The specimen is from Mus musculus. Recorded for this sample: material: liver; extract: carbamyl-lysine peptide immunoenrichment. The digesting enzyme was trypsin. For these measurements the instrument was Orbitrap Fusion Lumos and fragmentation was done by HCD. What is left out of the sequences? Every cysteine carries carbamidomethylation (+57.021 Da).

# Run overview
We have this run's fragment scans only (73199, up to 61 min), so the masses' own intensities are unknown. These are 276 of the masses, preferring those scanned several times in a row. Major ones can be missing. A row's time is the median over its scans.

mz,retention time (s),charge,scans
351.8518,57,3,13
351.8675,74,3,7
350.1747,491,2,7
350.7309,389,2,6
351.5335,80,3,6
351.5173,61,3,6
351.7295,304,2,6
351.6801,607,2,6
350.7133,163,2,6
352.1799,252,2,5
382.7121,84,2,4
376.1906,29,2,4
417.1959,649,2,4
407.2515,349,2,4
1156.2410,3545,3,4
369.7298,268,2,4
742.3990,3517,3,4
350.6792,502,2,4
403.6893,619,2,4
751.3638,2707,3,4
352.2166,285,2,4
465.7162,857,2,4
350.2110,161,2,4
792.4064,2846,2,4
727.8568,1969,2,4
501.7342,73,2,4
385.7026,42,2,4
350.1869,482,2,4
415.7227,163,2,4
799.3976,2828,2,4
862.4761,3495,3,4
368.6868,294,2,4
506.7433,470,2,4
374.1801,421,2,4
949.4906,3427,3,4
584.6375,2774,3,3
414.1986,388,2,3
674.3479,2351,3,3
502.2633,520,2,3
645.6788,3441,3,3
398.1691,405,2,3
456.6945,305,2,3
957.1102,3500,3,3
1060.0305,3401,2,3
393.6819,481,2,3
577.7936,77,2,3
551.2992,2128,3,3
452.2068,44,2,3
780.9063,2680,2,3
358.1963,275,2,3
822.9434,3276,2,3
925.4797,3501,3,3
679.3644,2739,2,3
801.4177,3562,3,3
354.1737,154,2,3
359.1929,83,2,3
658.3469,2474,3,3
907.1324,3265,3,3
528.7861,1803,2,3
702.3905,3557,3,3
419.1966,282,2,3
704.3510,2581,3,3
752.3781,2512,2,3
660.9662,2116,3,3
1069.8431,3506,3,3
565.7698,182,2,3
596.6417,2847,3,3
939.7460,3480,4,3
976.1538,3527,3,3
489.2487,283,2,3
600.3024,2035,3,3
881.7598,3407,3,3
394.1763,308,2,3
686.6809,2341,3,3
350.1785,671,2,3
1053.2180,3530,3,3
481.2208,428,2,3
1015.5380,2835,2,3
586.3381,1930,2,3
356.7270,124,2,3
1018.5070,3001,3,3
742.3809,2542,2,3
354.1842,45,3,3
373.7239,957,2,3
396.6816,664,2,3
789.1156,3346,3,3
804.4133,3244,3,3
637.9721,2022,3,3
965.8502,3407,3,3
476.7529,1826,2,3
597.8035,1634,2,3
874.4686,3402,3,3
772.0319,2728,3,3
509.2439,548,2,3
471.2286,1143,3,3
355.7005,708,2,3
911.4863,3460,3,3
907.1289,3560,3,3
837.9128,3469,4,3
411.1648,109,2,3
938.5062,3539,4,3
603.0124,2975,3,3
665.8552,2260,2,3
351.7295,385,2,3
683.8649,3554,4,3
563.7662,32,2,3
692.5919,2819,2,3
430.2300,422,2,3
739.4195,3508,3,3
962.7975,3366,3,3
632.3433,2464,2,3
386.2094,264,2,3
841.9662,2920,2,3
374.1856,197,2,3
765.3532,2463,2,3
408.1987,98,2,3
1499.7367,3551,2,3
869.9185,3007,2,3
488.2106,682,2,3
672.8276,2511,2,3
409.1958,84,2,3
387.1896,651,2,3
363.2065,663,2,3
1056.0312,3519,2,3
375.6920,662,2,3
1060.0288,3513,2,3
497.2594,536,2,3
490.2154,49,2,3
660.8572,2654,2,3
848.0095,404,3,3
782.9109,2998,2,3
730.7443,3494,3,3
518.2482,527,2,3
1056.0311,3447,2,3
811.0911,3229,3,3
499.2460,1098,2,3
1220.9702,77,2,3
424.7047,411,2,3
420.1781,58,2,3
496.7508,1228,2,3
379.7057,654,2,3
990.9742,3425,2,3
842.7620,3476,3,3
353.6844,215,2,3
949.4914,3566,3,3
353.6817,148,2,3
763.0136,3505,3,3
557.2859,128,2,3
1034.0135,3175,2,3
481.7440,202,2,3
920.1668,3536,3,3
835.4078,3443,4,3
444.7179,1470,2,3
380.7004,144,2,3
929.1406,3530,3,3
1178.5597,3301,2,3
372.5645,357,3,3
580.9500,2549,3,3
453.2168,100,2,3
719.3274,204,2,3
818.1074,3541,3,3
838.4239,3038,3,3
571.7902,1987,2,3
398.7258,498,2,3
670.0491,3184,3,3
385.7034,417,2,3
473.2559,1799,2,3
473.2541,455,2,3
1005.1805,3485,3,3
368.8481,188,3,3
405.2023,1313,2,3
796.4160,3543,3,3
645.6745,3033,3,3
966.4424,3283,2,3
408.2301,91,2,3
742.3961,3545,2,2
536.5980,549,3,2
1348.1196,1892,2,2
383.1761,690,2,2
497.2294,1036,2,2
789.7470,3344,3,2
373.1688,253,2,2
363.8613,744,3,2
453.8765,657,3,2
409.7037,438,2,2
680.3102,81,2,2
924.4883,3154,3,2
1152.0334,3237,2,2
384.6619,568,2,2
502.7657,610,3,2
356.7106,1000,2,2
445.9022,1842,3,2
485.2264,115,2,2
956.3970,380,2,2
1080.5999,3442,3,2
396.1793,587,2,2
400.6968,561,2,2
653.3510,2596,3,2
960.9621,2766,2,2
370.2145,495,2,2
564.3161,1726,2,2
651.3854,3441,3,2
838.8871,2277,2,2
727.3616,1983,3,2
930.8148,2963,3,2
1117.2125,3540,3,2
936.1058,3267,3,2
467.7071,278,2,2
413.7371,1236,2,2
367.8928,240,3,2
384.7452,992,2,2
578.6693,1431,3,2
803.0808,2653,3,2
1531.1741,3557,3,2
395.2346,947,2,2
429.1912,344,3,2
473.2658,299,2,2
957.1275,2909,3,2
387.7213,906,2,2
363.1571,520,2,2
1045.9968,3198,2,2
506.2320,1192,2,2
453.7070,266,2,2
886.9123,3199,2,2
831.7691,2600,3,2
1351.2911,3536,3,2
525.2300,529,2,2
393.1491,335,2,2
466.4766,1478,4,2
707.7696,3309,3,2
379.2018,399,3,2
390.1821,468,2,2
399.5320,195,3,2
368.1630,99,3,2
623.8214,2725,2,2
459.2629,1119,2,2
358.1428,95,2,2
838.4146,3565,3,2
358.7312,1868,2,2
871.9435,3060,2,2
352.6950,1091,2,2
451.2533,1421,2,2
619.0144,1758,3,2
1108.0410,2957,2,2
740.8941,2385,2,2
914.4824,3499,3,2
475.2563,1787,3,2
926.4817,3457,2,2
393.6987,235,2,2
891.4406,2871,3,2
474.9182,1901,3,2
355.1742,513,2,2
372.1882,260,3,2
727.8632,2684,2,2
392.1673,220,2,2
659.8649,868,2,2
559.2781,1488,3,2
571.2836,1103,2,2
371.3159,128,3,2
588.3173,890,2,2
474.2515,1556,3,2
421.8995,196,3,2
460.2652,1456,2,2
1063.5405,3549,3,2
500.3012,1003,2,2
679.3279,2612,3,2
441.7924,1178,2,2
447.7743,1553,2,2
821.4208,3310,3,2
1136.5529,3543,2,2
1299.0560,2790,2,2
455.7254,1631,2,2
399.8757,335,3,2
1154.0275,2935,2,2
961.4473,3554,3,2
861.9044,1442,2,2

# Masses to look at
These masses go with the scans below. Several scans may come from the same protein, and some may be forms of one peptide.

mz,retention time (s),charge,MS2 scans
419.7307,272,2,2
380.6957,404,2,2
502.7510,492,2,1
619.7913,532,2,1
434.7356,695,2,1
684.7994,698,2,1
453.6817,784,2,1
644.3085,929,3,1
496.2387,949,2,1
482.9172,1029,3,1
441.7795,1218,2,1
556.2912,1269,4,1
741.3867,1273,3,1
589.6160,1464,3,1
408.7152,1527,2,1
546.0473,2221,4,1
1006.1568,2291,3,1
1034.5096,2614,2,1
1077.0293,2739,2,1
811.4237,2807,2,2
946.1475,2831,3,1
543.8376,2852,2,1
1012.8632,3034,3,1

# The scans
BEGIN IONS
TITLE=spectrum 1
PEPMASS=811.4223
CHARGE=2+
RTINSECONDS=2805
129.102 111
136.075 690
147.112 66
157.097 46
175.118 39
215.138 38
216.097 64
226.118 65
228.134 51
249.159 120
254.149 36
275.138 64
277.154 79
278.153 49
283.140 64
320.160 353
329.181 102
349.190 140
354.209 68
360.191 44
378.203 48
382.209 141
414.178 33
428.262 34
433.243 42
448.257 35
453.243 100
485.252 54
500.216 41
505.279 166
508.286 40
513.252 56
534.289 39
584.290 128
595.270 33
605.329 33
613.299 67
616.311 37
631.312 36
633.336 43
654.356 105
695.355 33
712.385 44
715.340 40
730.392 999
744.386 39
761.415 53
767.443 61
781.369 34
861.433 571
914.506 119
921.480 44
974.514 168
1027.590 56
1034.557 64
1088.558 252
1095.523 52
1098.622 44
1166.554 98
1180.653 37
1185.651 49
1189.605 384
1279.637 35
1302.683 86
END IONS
Fragment annotation: 730.39 (y7) | 136.08 (Imm-Y) | 861.43 (y8) | 1189.61 (y11) | 320.16 (b3) | 1088.56 (y10) | 974.51 (y9) | 505.28 (y5) | 382.21 (int PQGV) | 349.19 (y3) | 249.16 (int YL-CO) | 129.10 (a2) | 329.18 (int LTN) | 453.24 (int PQGVA) | 1302.68 (y12) | 277.15 (int YL) | 147.11 (y1) | 226.12 (int PQ) | 283.14 (int PQG) | 216.10 (int TN) | 761.42 (b7) | 228.13 (int NI) | 278.15 (y2) | 378.20 (int YLT) | 157.10 (b2) | 360.19 (int YLT-H2O) | 633.34 (y6) | 433.24 (b4) | 744.39 (b7-NH3) | 534.29 (b5) | 215.14 (int LT) | 616.31 (y6-NH3) | 631.31 (b6-NH3) | 448.26 (y4) | 414.18 (int MPQG)
Possible identities:
#1 GVYLTNIMPQGVAMK | 0.99
Source protein: a variant or close relative of Na(+)/H(+) exchange regulatory cofactor NHE-RF3 (Pdzk1, Q9JIL4)

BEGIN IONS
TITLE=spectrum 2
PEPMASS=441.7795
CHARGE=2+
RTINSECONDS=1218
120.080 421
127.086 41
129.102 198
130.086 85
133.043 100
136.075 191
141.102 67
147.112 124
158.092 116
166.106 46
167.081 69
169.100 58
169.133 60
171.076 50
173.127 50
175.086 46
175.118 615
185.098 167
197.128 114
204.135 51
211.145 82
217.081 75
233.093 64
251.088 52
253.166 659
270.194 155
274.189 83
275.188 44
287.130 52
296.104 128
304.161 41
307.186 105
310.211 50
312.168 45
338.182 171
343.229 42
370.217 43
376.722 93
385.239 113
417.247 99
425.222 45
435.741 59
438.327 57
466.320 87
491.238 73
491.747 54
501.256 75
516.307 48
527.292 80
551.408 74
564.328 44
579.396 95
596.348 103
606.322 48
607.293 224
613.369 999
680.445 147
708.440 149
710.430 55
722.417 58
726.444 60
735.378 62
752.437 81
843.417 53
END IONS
Fragment annotation: 613.37 (y5) | 253.17 (b2-NH3) | 175.12 (y1) | 270.19 (b2) | 708.44 (b6) | 680.45 (a6) | 158.09 (y1-NH3) | 197.13 (int PV) | 385.24 (y6^2+) | 307.19 (y5^2+) | 596.35 (y5-NH3) | 417.25 (y3) | 579.40 (b5) | 376.72 (y6-NH3^2+) | 466.32 (b4) | 752.44 (y6-NH3) | 169.13 (int PV-CO) | 287.13 (y2-NH3) | 310.21 (int PVI) | 516.31 (y4) | 304.16 (y2)
Possible identities:
#1 IRPVIER | 0.99
Source protein: NAD(P)H oxidoreductase RTN4IP1, mitochondrial (Rtn4ip1, Q924D0)

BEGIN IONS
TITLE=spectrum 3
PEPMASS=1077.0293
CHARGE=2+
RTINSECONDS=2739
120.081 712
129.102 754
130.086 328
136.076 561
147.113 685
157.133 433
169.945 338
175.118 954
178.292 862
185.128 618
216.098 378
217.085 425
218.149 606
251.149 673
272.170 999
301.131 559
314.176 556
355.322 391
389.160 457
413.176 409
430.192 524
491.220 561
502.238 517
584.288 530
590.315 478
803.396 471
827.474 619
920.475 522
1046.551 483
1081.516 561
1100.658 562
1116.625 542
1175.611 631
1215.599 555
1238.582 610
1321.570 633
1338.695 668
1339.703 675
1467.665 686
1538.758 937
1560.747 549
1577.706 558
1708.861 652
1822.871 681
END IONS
Fragment annotation: none
Possible identities: not identified

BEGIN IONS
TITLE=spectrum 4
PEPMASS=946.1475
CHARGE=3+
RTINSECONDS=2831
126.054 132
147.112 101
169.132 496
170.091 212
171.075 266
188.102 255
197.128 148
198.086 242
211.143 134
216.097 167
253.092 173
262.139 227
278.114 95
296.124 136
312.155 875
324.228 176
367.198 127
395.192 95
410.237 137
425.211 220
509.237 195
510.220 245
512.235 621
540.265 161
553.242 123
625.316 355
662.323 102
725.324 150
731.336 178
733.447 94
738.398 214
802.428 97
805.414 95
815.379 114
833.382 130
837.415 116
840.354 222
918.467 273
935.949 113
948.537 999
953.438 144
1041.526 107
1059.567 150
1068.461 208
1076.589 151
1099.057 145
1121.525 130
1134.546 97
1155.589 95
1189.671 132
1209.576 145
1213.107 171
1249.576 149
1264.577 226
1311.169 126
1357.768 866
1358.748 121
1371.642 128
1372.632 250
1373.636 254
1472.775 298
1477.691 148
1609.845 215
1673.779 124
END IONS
Fragment annotation: 948.54 (y8) | 312.16 (int PVD) | 1357.77 (y12) | 512.24 (y4) | 169.13 (int PV-CO) | 625.32 (y5) | 1472.78 (y13) | 188.10 (a2) | 510.22 (b5-NH3) | 198.09 (b2-H2O) | 262.14 (y2) | 1609.85 (y14) | 738.40 (y6) | 509.24 (b5-H2O) | 731.34 (b14-H2O^2+) | 324.23 (int PLL) | 253.09 (int HD) | 1213.11 (y22^2+) | 216.10 (b2) | 540.27 (int PVDID) | 1076.59 (y9) | 1059.57 (y9-NH3) | 197.13 (int PV) | 1209.58 (b12-H2O) | 1099.06 (y20^2+) | 410.24 (int PALQ) | 296.12 (b3-NH3) | 211.14 (int PL) | 1189.67 (y10) | 1311.17 (y24^2+) | 815.38 (b16-H2O^2+) | 935.95 (b18-H2O^2+) | 1041.53 (y19^2+) | 147.11 (y1) | 1155.59 (y21^2+) | 395.19 (b4-NH3)
Possible identities:
#1 QSPVDIDTATAQHDPALQPLLISYDK | 0.99
Source protein: Carbonic anhydrase 2 (Ca2, P00920)

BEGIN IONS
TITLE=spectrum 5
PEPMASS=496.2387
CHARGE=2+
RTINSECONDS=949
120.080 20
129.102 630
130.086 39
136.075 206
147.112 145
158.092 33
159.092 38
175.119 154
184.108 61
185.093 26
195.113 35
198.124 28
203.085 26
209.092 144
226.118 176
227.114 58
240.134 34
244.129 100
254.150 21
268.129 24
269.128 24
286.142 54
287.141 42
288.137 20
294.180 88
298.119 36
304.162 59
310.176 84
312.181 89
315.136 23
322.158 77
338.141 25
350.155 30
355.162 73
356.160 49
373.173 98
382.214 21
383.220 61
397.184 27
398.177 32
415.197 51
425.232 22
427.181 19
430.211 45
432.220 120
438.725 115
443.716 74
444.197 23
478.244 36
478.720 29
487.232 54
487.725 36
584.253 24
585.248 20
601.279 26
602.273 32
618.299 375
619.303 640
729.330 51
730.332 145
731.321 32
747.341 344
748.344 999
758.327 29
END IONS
Fragment annotation: 748.34 (y5 isotope) | 619.30 (y4 isotope) | 618.30 (y4) | 747.34 (y5) | 226.12 (b2-H2O) | 175.12 (y1) | 730.33 (y5-H2O isotope) | 432.22 (y3) | 244.13 (b2) | 373.17 (b3) | 355.16 (b3-H2O) | 304.16 (y2) | 415.20 (y3-NH3) | 729.33 (y5-H2O) | 159.09 (Imm-W) | 158.09 (y1-NH3) | 601.28 (y4-NH3)
Possible identities:
#1 DKEWQER picked at isotope +1 | 0.90
Source protein: Protein NipSnap homolog 3B (Nipsnap3b, Q9CQE1)

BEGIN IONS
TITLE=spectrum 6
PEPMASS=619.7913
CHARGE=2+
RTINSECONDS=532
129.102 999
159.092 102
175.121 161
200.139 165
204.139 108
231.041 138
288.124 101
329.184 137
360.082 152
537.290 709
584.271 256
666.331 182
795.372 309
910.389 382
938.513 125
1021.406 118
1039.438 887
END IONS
Fragment annotation: 1039.44 (y9) | 537.29 (y5) | 910.39 (y8) | 795.37 (y7) | 584.27 (y10^2+) | 666.33 (y6) | 200.14 (b2) | 175.12 (y1) | 329.18 (b3)
Possible identities:
#1 AKEDEEPGAHR | 0.99
Source protein: Serine protease hepsin (Hpn, O35453)

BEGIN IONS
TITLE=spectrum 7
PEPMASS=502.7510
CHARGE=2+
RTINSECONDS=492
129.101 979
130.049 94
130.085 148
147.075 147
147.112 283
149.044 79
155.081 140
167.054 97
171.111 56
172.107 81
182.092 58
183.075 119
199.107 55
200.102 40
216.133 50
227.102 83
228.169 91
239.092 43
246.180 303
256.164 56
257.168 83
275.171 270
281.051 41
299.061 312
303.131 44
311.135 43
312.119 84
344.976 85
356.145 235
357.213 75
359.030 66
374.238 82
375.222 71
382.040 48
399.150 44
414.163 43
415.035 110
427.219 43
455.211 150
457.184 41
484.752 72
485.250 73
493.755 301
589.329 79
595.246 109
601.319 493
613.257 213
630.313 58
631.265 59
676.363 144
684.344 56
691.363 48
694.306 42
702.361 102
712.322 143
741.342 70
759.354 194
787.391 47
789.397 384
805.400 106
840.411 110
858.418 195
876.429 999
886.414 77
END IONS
Fragment annotation: 876.43 (y8) | 275.17 (y2) | 613.26 (b6-H2O) | 858.42 (b8) | 147.08 (y1) | 676.36 (y6) | 712.32 (b7-H2O) | 183.08 (b2-NH3) | 840.41 (b8-H2O) | 805.40 (y7) | 130.05 (y1-NH3) | 312.12 (b3-NH3) | 374.24 (y3) | 172.11 (a2) | 589.33 (y5) | 357.21 (y3-NH3) | 631.27 (b6) | 182.09 (b2-H2O) | 787.39 (y7-H2O) | 399.15 (b4-NH3) | 303.13 (int SSQ) | 311.14 (b3-H2O) | 200.10 (b2)
Possible identities:
#1 QAESSQVKQ | 0.90
Source protein: Kininogen 2 (Kng2, A0A338P699)

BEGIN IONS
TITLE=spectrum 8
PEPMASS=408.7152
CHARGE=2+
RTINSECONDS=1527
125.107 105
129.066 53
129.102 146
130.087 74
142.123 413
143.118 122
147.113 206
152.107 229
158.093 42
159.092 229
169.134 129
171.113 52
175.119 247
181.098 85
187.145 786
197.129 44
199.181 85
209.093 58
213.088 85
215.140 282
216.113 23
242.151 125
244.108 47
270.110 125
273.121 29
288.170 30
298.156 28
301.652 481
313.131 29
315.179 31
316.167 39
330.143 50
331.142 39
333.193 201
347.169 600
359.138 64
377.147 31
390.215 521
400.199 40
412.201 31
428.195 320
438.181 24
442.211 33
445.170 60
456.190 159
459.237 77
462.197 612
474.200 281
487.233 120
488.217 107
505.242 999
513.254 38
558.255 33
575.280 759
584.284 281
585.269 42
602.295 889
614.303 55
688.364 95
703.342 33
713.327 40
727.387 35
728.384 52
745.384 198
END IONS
Fragment annotation: 575.28 (y5) | 462.20 (y4) | 347.17 (y3) | 175.12 (y1) | 745.38 (y7) | 242.15 (b3) | 688.36 (y6) | 445.17 (y4-NH3) | 129.07 (b2) | 330.14 (y3-NH3) | 158.09 (y1-NH3) | 400.20 (parent-NH3^2+) | 558.26 (y5-NH3) | 273.12 (y2-NH3)
Possible identities:
#1 AGLLDGDR | 0.99
Source protein: Na(+)/H(+) exchange regulatory cofactor NHE-RF3 (Pdzk1, Q9JIL4)

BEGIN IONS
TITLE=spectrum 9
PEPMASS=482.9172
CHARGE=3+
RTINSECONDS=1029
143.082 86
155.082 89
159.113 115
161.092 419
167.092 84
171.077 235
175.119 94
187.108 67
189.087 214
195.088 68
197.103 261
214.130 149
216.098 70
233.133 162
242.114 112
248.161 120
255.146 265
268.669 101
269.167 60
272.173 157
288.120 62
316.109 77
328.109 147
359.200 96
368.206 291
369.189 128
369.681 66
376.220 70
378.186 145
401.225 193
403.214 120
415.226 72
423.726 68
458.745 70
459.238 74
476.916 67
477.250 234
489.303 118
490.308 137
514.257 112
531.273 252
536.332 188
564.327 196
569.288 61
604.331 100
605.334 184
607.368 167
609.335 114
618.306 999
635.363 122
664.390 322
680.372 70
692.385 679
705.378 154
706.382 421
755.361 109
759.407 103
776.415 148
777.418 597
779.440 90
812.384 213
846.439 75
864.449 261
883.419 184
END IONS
Fragment annotation: 618.31 (y5) | 692.39 (b8) | 664.39 (a8) | 368.21 (b4) | 255.15 (y2-NH3) | 197.10 (b2-NH3) | 531.27 (y4) | 812.38 (y7) | 564.33 (b6) | 536.33 (a6) | 883.42 (y8) | 607.37 (a7) | 233.13 (b5^2+) | 272.17 (y2) | 214.13 (b2) | 378.19 (y6^2+) | 635.36 (b7) | 403.21 (y3) | 514.26 (b11-NH3^2+) | 755.36 (y6) | 175.12 (y1) | 155.08 (int PG) | 167.09 (int GH-CO) | 415.23 (b9^2+) | 216.10 (int SQ) | 458.75 (b10^2+) | 195.09 (int GH) | 476.92 (parent-H2O^3+)
Possible identities:
#1 GRPGPVAGHSQMPR | 0.99
Source protein: Protein transport protein Sec31A (Sec31a, Q3UPL0)
Likely interfering peptide: TSATDLQTK/2 at m/z 482.75, with 189.09 (b2) | 248.16 (y2) | 376.22 (y3) | 489.30 (y4) | 604.33 (y5) | 705.38 (y6) | 776.42 (y7)

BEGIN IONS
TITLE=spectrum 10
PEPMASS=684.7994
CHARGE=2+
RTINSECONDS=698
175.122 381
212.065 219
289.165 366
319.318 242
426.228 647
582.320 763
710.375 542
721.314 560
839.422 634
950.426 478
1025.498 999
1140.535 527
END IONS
Fragment annotation: 1025.50 (y9) | 582.32 (y5) | 426.23 (y3) | 839.42 (y7) | 710.38 (y6) | 1140.54 (y10) | 175.12 (y1) | 289.17 (y2) | 212.07 (b2-NH3)
Possible identities:
#1 NNDGEEQGVHNR | 0.99
Source protein: Golgi integral membrane protein 4 (Golim4, Q8BXA1)

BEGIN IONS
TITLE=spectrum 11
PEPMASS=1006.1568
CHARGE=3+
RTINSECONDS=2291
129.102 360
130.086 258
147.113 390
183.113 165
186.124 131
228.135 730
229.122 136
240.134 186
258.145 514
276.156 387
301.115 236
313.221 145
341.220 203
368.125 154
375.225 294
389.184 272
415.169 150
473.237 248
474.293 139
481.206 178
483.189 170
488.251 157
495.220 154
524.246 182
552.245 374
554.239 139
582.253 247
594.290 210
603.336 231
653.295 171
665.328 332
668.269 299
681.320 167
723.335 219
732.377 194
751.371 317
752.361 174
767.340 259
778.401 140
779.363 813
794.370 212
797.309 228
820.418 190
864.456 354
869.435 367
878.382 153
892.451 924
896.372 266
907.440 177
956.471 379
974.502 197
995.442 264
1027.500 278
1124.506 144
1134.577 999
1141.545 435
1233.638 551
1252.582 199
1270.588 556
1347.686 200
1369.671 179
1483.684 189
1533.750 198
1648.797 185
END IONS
Fragment annotation: 1134.58 (b11) | 892.45 (b9) | 779.36 (b8) | 228.14 (b3) | 1270.59 (y11) | 1233.64 (b12) | 258.15 (y2-H2O) | 1141.55 (y10) | 147.11 (y1) | 276.16 (y2) | 956.47 (y8) | 869.44 (y7) | 129.10 (y1-H2O) | 864.46 (a9) | 751.37 (a8) | 375.23 (y3) | 1027.50 (y9) | 130.09 (y1-NH3) | 301.12 (int NGE) | 603.34 (y5) | 341.22 (b4) | 1347.69 (b13) | 1252.58 (y11-H2O) | 1533.75 (b15) | 732.38 (y6) | 1483.68 (y13) | 1369.67 (y12) | 481.21 (int DDHL) | 495.22 (int HEEV) | 313.22 (a4) | 1124.51 (y10-NH3) | 474.29 (y4)
Possible identities:
#1 AGVLADDHLIEVNGENVENASHEEVVEK | 0.99
Source protein: Na(+)/H(+) exchange regulatory cofactor NHE-RF3 (Pdzk1, Q9JIL4)

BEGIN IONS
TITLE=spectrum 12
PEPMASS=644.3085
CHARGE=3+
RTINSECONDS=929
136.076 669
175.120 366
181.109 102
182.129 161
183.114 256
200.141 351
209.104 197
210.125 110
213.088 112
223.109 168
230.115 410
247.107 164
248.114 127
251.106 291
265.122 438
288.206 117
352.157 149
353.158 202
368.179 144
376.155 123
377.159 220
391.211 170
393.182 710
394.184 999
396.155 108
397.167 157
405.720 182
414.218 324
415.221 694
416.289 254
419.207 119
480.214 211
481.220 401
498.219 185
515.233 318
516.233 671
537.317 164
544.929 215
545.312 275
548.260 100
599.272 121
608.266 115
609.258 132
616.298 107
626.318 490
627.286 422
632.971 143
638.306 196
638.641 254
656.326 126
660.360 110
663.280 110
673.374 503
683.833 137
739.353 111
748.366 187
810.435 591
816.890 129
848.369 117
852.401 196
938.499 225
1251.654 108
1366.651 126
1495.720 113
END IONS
Fragment annotation: 810.44 (y6) | 673.37 (y5) | 626.32 (y10^2+) | 175.12 (y1) | 200.14 (a2) | 545.31 (y4) | 638.64 (parent-NH3^3+) | 938.50 (y7) | 544.93 (y13^3+) | 638.31 (parent-H2O^3+) | 852.40 (y14^2+) | 748.37 (y12^2+) | 405.72 (y6^2+) | 683.83 (y11^2+) | 816.89 (y13^2+) | 656.33 (y5-NH3) | 1366.65 (y11) | 419.21 (b4-NH3) | 288.21 (y2) | 848.37 (b8-NH3) | 1495.72 (y12) | 739.35 (y12-H2O^2+) | 663.28 (b6-NH3) | 210.13 (b2-H2O) | 1251.65 (y10) | 548.26 (b5-NH3)
Possible identities:
#1 QVAHEDGQQQHQEQLR | 0.99
Source protein: Golgi integral membrane protein 4 (Golim4, Q8BXA1)

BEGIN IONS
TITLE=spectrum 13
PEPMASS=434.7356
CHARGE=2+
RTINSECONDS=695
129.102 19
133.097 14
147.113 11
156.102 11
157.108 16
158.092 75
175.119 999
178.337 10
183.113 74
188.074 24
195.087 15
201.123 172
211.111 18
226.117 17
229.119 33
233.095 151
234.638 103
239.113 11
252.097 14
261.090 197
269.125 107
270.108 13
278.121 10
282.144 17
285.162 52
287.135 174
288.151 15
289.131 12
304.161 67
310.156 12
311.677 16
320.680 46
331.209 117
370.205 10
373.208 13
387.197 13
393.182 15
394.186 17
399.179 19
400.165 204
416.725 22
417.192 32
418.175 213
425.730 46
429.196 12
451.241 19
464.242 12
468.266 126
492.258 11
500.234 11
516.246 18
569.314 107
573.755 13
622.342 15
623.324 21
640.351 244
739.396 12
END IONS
Fragment annotation: 175.12 (y1) | 640.35 (y6) | 201.12 (a2) | 468.27 (y4) | 331.21 (y3) | 569.31 (y5) | 234.64 (y4^2+) | 158.09 (y1-NH3) | 285.16 (y5^2+) | 320.68 (y6^2+) | 425.73 (parent-H2O^2+) | 229.12 (b2) | 623.32 (y6-NH3) | 451.24 (y4-NH3) | 211.11 (b2-H2O) | 282.14 (b3-H2O) | 311.68 (y6-H2O^2+) | 157.11 (y1-H2O) | 195.09 (int HG) | 622.34 (y6-H2O) | 239.11 (int TH)
Possible identities:
#1 EVATHGVR | 0.99
Source protein: Solute carrier organic anion transporter family member 1A4 (Slco1a4, Q9EP96)

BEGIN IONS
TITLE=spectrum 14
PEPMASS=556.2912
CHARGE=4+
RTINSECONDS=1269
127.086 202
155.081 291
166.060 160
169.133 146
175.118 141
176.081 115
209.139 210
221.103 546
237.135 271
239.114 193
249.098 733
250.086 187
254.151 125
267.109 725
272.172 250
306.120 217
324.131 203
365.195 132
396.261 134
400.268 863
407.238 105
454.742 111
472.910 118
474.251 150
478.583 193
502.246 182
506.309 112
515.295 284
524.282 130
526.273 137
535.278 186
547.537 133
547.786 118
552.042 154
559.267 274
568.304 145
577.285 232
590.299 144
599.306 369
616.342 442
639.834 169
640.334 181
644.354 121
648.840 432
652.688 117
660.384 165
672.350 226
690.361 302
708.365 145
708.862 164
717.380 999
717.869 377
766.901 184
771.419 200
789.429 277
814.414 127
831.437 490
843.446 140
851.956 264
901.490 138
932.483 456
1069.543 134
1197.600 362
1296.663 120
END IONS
Fragment annotation: 400.27 (y3) | 249.10 (b2-H2O) | 267.11 (b2) | 831.44 (y7) | 932.48 (y8) | 616.34 (y5) | 648.84 (y12^2+) | 599.31 (y11^2+) | 1197.60 (y11) | 690.36 (b7) | 155.08 (int GP) | 515.30 (y4) | 789.43 (b8) | 559.27 (b6-H2O) | 237.14 (int VH) | 851.96 (y16^2+) | 272.17 (y2) | 672.35 (b7-H2O) | 306.12 (b3-H2O) | 209.14 (int VH-CO) | 324.13 (b3) | 127.09 (int GP-CO) | 771.42 (b8-H2O) | 239.11 (a2) | 478.58 (y13^3+) | 535.28 (y9^2+) | 766.90 (y14^2+) | 502.25 (b5-H2O) | 640.33 (y12-H2O^2+ isotope) | 639.83 (y12-H2O^2+) | 708.86 (y13-NH3^2+) | 552.04 (parent-NH3^4+) | 568.30 (y16^3+) | 708.37 (y13-H2O^2+) | 590.30 (y11-H2O^2+) | 175.12 (y1) | 843.45 (y16-NH3^2+) | 901.49 (y17^2+) | 526.27 (y9-H2O^2+) | 1069.54 (y9) | 365.20 (int HVGA) | 814.41 (y7-NH3) | 254.15 (int GPV) | 1296.66 (y12) | 652.69 (y19^3+) | 454.74 (b9-H2O^2+) | 407.24 (int GLVH)
Possible identities:
#1 EHGPVGLVHVGAHTNTTDKPR | 0.99
Source protein: Guanidino acid hydrolase, mitochondrial (Agmat, A2AS89)

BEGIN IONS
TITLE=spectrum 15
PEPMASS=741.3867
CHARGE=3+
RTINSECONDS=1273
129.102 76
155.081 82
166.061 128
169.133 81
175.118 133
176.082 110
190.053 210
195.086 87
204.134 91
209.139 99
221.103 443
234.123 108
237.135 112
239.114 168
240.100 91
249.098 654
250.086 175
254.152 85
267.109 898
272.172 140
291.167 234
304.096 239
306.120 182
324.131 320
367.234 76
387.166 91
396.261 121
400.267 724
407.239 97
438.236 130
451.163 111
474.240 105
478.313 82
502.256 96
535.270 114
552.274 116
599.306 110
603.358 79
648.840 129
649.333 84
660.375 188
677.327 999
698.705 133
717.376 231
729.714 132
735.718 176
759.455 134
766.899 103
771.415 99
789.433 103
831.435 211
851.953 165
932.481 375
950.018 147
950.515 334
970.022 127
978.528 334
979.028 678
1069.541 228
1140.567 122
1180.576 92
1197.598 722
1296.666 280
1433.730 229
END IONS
The same neutral mass as scan 14, at another charge and at about the same time. The peaks in common include scan 14's y9, y9^2+, y11, y11^2+, y12, y12^2+, y14^2+ and y16^2+.
Fragment annotation: 267.11 (b2) | 400.27 (y3) | 1197.60 (y11) | 979.03 (y19^2+ isotope) | 249.10 (b2-H2O) | 932.48 (y8) | 978.53 (y19^2+) | 324.13 (b3) | 1296.67 (y12) | 1433.73 (y13) | 1069.54 (y9) | 831.44 (y7) | 306.12 (b3-H2O) | 735.72 (parent-NH3^3+) | 239.11 (a2) | 851.95 (y16^2+) | 950.02 (y18^2+) | 272.17 (y2) | 175.12 (y1) | 648.84 (y12^2+) | 970.02 (y19-NH3^2+) | 1140.57 (y10) | 535.27 (y9^2+) | 237.14 (int VH) | 599.31 (y11^2+) | 789.43 (b8) | 766.90 (y14^2+) | 209.14 (int VH-CO) | 771.42 (b8-H2O) | 407.24 (int GLVH) | 1180.58 (y11-NH3) | 195.09 (int HG) | 254.15 (int GPV) | 155.08 (int GP) | 603.36 (int PVGLVH) | 367.23 (int PVGL)
Possible identities:
#1 EHGPVGLVHVGAHTNTTDKPR | 0.99
Source protein: Guanidino acid hydrolase, mitochondrial (Agmat, A2AS89)

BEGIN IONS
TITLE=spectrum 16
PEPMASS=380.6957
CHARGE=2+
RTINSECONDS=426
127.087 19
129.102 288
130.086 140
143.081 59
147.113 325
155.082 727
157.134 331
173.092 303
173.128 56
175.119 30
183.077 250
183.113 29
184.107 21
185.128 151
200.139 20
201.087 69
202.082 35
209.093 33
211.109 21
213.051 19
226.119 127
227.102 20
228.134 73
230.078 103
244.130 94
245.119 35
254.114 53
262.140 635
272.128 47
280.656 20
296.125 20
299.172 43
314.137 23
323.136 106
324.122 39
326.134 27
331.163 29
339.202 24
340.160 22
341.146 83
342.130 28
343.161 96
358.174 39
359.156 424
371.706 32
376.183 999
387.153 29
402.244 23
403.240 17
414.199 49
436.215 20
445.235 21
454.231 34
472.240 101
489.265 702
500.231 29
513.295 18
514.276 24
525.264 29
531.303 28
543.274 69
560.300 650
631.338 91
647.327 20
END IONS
Fragment annotation: 376.18 (y3) | 489.27 (y4) | 560.30 (y5) | 262.14 (y2) | 359.16 (y3-NH3) | 157.13 (int AL-CO) | 147.11 (y1) | 173.09 (a2) | 129.10 (y1-H2O) | 183.08 (b2-H2O) | 185.13 (int AL) | 130.09 (y1-NH3) | 230.08 (int ND) | 472.24 (y4-NH3) | 343.16 (int LND) | 244.13 (a3) | 631.34 (y6) | 228.13 (int LN) | 201.09 (b2) | 543.27 (y5-NH3) | 143.08 (int AA) | 254.11 (b3-H2O) | 414.20 (int ALND) | 299.17 (int ALN) | 358.17 (y3-H2O) | 202.08 (int ND-CO) | 280.66 (y5^2+) | 200.14 (int LN-CO)
Possible identities:
#1 EAALNDK | 0.99
Source protein: Na(+)/H(+) exchange regulatory cofactor NHE-RF3 (Pdzk1, Q9JIL4)

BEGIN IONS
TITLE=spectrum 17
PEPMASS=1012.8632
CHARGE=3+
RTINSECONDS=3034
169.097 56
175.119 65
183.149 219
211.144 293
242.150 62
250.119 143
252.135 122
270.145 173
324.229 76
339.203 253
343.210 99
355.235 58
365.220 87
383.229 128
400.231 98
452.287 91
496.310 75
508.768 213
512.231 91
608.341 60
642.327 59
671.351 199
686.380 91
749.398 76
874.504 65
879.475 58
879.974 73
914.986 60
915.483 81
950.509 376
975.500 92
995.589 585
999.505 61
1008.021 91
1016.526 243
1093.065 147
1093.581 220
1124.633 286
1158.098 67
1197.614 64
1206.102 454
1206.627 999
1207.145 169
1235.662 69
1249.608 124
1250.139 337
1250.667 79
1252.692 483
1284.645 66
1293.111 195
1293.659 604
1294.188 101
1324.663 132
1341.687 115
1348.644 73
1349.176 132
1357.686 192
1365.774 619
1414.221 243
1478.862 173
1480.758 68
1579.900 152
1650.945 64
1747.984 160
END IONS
Fragment annotation: 1206.10 (y24^2+) | 950.51 (y19^2+) | 211.14 (b2) | 339.20 (int PLQ) | 1016.53 (y10) | 183.15 (a2) | 508.77 (y10^2+) | 671.35 (y13^2+) | 1093.07 (y22^2+) | 1324.66 (y13-NH3) | 1341.69 (y13) | 400.23 (y4) | 1008.02 (y20^2+) | 452.29 (b4) | 915.48 (y9) | 324.23 (b3) | 749.40 (y15^2+) | 879.97 (y17^2+ isotope) | 1480.76 (y15-NH3) | 1284.65 (y26-NH3^2+) | 175.12 (y1) | 1197.61 (y24-NH3^2+) | 999.51 (y10-NH3) | 608.34 (b6-H2O) | 914.99 (y18^2+) | 879.48 (y17^2+)
Possible identities:
#1 LPLQSSPEGLDAAFIGVPLDTGTSNRPGAR | 0.99
Source protein: Guanidino acid hydrolase, mitochondrial (Agmat, A2AS89)
Likely interfering peptide: NYPATIIQEPLVLTEPAR/2 at m/z 1013.05, with 343.21 (y3) | 686.38 (y6) | 995.59 (y9) | 1124.63 (y10) | 1252.69 (y11) | 1365.77 (y12) | 1478.86 (y13) | 1579.90 (y14) | 1650.95 (y15)

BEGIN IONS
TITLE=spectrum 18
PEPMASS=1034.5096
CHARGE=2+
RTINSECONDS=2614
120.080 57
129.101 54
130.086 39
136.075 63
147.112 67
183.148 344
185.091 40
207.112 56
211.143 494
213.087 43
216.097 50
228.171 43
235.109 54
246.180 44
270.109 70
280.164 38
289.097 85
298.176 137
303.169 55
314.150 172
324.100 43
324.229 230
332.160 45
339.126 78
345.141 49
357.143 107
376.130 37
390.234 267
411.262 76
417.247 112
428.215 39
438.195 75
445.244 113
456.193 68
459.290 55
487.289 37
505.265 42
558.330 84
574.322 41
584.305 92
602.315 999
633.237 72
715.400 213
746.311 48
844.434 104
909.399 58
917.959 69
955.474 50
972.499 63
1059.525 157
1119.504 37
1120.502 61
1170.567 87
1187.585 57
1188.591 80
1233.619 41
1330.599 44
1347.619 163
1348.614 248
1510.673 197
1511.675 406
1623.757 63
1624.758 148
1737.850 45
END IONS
Fragment annotation: 602.32 (y6) | 211.14 (int PL) | 183.15 (int PL-CO) | 390.23 (y4) | 1348.61 (y12 isotope) | 324.23 (int PLL) | 715.40 (y7) | 1510.67 (y13) | 314.15 (b3-H2O) | 1347.62 (y12) | 1059.53 (y10) | 298.18 (int SPL) | 445.24 (b4) | 417.25 (a4) | 357.14 (int PN[+0.9840]GS) | 844.43 (y8) | 584.31 (y6-H2O) | 1170.57 (y11-NH3) | 289.10 (int CQ) | 558.33 (b5) | 1188.59 (y11 isotope) | 411.26 (int SPLL) | 270.11 (int PN[+0.9840]G) | 147.11 (y1) | 1623.76 (y14) | 136.08 (Imm-Y) | 972.50 (y9) | 1187.59 (y11) | 120.08 (Imm-F) | 207.11 (a2) | 129.10 (y1-H2O) | 235.11 (b2) | 955.47 (y9-NH3) | 216.10 (int QS) | 345.14 (int SQE) | 332.16 (b3) | 1330.60 (y12-NH3) | 246.18 (y2) | 324.10 (int YC) | 228.17 (y2-H2O) | 213.09 (int PN[+0.9840]) | 505.27 (y5) | 185.09 (int SP) | 130.09 (y1-NH3) | 280.16 (int SPL-H2O) | 487.29 (int PLLY) | 376.13 (int CQS)
Possible identities:
#1 FSPLLYCQSQELPN[+0.9840]GSVK | 0.99
Source protein: Na(+)/H(+) exchange regulatory cofactor NHE-RF3 (Pdzk1, Q9JIL4)

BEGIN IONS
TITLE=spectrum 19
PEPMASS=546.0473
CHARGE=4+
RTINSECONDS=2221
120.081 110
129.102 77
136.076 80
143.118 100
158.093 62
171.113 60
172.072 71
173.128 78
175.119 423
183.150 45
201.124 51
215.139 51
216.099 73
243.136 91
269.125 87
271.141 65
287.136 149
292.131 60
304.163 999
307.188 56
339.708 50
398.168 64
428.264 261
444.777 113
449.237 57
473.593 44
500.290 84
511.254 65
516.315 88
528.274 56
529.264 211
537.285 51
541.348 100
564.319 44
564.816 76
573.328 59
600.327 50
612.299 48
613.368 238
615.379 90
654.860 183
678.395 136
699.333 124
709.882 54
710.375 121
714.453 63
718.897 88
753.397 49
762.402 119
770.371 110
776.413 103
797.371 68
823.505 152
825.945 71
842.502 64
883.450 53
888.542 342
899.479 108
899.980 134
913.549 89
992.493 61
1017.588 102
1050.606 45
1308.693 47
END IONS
Fragment annotation: 175.12 (y1) | 899.98 (y15^2+ isotope) | 120.08 (Imm-F) | 899.48 (y15^2+) | 776.41 (y13^2+) | 615.38 (y5) | 913.55 (y8) | 516.32 (y4) | 718.90 (y12^2+) | 825.95 (y14^2+) | 271.14 (int NGV) | 714.45 (y6) | 158.09 (y1-NH3) | 1308.69 (y11) | 1050.61 (y9)
Possible identities:
#1 INGVFVDKEEHAQVVELVR | 0.99
Source protein: Na(+)/H(+) exchange regulatory cofactor NHE-RF3 (Pdzk1, Q9JIL4)

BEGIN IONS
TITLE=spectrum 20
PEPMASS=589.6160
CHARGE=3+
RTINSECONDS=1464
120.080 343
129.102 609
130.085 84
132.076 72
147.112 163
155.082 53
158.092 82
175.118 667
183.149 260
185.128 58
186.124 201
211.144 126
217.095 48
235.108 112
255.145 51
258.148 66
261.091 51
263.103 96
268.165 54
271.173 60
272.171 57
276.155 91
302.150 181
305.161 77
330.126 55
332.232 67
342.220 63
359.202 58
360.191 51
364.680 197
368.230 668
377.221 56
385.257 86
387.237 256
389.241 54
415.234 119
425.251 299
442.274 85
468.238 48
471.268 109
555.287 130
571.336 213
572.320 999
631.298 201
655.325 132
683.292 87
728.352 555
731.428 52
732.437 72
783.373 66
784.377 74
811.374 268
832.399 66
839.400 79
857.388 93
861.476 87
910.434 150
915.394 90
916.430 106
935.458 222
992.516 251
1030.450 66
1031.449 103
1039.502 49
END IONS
Fragment annotation: 175.12 (y1) | 728.35 (y6) | 811.37 (b9) | 631.30 (y5) | 364.68 (y6^2+) | 910.43 (b10) | 471.27 (y4) | 857.39 (y7) | 158.09 (y1-NH3) | 272.17 (y2) | 255.15 (y2-NH3) | 1039.50 (b11)
Possible identities:
#1 KPGPGMN[+0.9840]GAVEPCAQPR | 0.80
#2 another sequence or form | 0.20
Source protein: Na(+)/H(+) exchange regulatory cofactor NHE-RF3 (Pdzk1, Q9JIL4), if the peptide is right

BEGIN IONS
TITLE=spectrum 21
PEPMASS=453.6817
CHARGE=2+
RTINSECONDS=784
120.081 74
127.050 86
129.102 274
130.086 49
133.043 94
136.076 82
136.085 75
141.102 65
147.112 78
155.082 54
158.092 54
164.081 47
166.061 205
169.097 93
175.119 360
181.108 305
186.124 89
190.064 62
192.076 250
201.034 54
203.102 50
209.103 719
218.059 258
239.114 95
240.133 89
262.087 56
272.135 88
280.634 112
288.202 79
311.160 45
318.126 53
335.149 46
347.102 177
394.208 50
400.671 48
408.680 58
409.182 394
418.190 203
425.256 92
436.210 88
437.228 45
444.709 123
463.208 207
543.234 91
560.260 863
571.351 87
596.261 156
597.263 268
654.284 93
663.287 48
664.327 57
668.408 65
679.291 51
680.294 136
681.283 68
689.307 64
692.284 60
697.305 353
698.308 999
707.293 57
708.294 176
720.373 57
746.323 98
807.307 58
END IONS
Fragment annotation: 560.26 (y5) | 175.12 (y1) | 218.06 (b2) | 463.21 (y4) | 347.10 (b3) | 280.63 (y5^2+) | 746.32 (y7) | 133.04 (a1) | 543.23 (y5-NH3) | 689.31 (y6) | 190.06 (a2) | 158.09 (y1-NH3) | 318.13 (y2-NH3) | 335.15 (y2)
Possible identities:
#1 CGEPGACR | 0.99
Source protein: Solute carrier organic anion transporter family member 1A4 (Slco1a4, Q9EP96) (or a close relative)

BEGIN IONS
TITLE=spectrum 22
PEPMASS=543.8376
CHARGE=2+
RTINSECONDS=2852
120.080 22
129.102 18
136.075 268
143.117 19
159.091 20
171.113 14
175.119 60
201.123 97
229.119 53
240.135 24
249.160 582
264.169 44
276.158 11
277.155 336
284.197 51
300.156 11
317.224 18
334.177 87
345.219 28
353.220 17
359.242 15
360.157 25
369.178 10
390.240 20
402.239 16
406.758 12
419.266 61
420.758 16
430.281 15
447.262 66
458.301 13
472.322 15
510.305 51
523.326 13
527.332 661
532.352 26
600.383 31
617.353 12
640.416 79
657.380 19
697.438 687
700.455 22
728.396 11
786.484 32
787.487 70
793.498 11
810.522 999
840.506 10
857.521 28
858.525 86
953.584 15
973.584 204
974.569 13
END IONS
Fragment annotation: 810.52 (y8) | 697.44 (y7) | 527.33 (y5) | 249.16 (a2) | 277.16 (b2) | 136.08 (Imm-Y) | 973.58 (y9) | 334.18 (int YLG) | 640.42 (y6) | 447.26 (b4) | 419.27 (a4) | 175.12 (y1) | 284.20 (int LGL) | 510.31 (y5-NH3) | 264.17 (y5^2+) | 240.14 (int PAA) | 390.24 (b3) | 143.12 (int LG-CO) | 353.22 (int LPAA) | 359.24 (y3) | 430.28 (y4) | 171.11 (int LG) | 793.50 (y8-NH3)
Possible identities:
#1 IYLGLPAALR | 0.75
#2 LYLGLPAALR | 0.25
Mass alone cannot separate the I and L versions.
Source protein: Solute carrier organic anion transporter family member 1A4 (Slco1a4, Q9EP96) (or a close relative)

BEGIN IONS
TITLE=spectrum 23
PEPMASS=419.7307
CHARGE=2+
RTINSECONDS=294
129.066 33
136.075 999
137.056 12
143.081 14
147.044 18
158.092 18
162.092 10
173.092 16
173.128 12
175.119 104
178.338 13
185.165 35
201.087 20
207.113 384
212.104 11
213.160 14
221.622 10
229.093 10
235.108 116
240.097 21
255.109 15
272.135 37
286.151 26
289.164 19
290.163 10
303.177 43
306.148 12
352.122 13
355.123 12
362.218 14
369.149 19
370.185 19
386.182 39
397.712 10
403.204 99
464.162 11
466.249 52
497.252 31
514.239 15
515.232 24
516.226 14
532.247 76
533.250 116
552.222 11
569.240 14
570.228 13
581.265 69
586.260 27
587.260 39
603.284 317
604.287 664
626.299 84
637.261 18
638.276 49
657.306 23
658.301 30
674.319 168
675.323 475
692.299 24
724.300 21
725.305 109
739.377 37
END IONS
Fragment annotation: 175.12 (y1) | 626.30 (y5) | 739.38 (y6) | 185.17 (a2) | 497.25 (y4) | 158.09 (y1-NH3) | 213.16 (b2)
Possible identities:
#1 VLENHAR | 0.45
#2 another sequence or form | 0.55
Source protein: Protein transport protein Sec31A (Sec31a, Q3UPL0), if the peptide is right
Likely interfering peptide: YAAENNR/2 at m/z 419.20, with 235.11 (b2) | 403.20 (y3) | 532.25 (y4) | 603.28 (y5) | 674.32 (y6)

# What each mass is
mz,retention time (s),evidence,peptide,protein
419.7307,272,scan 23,VLENHAR (only a guess),"Sec31a, if the peptide is right"
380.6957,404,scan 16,EAALNDK,Pdzk1
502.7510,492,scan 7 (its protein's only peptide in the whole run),QAESSQVKQ,Kng2 (rests on one peptide)
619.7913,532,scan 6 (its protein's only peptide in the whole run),AKEDEEPGAHR,Hpn (rests on one peptide)
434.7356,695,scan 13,EVATHGVR,Slco1a4
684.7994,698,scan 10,NNDGEEQGVHNR,Golim4
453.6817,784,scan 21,CGEPGACR,Slco1a4 (or a close relative)
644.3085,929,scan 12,QVAHEDGQQQHQEQLR,Golim4
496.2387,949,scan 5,DKEWQER picked at isotope +1,Nipsnap3b
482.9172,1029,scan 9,GRPGPVAGHSQMPR,Sec31a
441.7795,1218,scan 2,IRPVIER,Rtn4ip1
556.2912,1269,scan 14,EHGPVGLVHVGAHTNTTDKPR,Agmat
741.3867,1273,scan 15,EHGPVGLVHVGAHTNTTDKPR,Agmat
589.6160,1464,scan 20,KPGPGMN[+0.9840]GAVEPCAQPR (uncertain),"Pdzk1, if the peptide is right"
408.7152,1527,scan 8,AGLLDGDR,Pdzk1
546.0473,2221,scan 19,INGVFVDKEEHAQVVELVR,Pdzk1
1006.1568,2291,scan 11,AGVLADDHLIEVNGENVENASHEEVVEK,Pdzk1
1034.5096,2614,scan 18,FSPLLYCQSQELPN[+0.9840]GSVK,Pdzk1
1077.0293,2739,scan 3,unknown,-
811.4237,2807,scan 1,GVYLTNIMPQGVAMK,a variant or close relative of Pdzk1
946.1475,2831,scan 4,QSPVDIDTATAQHDPALQPLLISYDK,Ca2
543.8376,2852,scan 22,IYLGLPAALR (I or L uncertain),Slco1a4 (or a close relative)
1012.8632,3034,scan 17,LPLQSSPEGLDAAFIGVPLDTGTSNRPGAR,Agmat

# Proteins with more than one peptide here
- Scans 1, 8, 11, 16, 18 and 19: 6 peptides of Na(+)/H(+) exchange regulatory cofactor NHE-RF3 (Pdzk1, Q9JIL4) or of its close relatives. Scan 20 may belong here too.
- Scans 10 and 12: 2 peptides of Golgi integral membrane protein 4 (Golim4, Q8BXA1). These scans cover residues 425-440 and 612-623 of its 655 residues.
- Scans 13, 21 and 22: 3 peptides of Solute carrier organic anion transporter family member 1A4 (Slco1a4, Q9EP96). These scans cover residues 7-14, 583-590 and 600-609 of its 670 residues. 2 of the peptides could also come from a close relative.
- Scans 14, 15 and 17: 2 peptides of Guanidino acid hydrolase, mitochondrial (Agmat, A2AS89). These scans cover residues 68-97 and 181-201 of its 358 residues.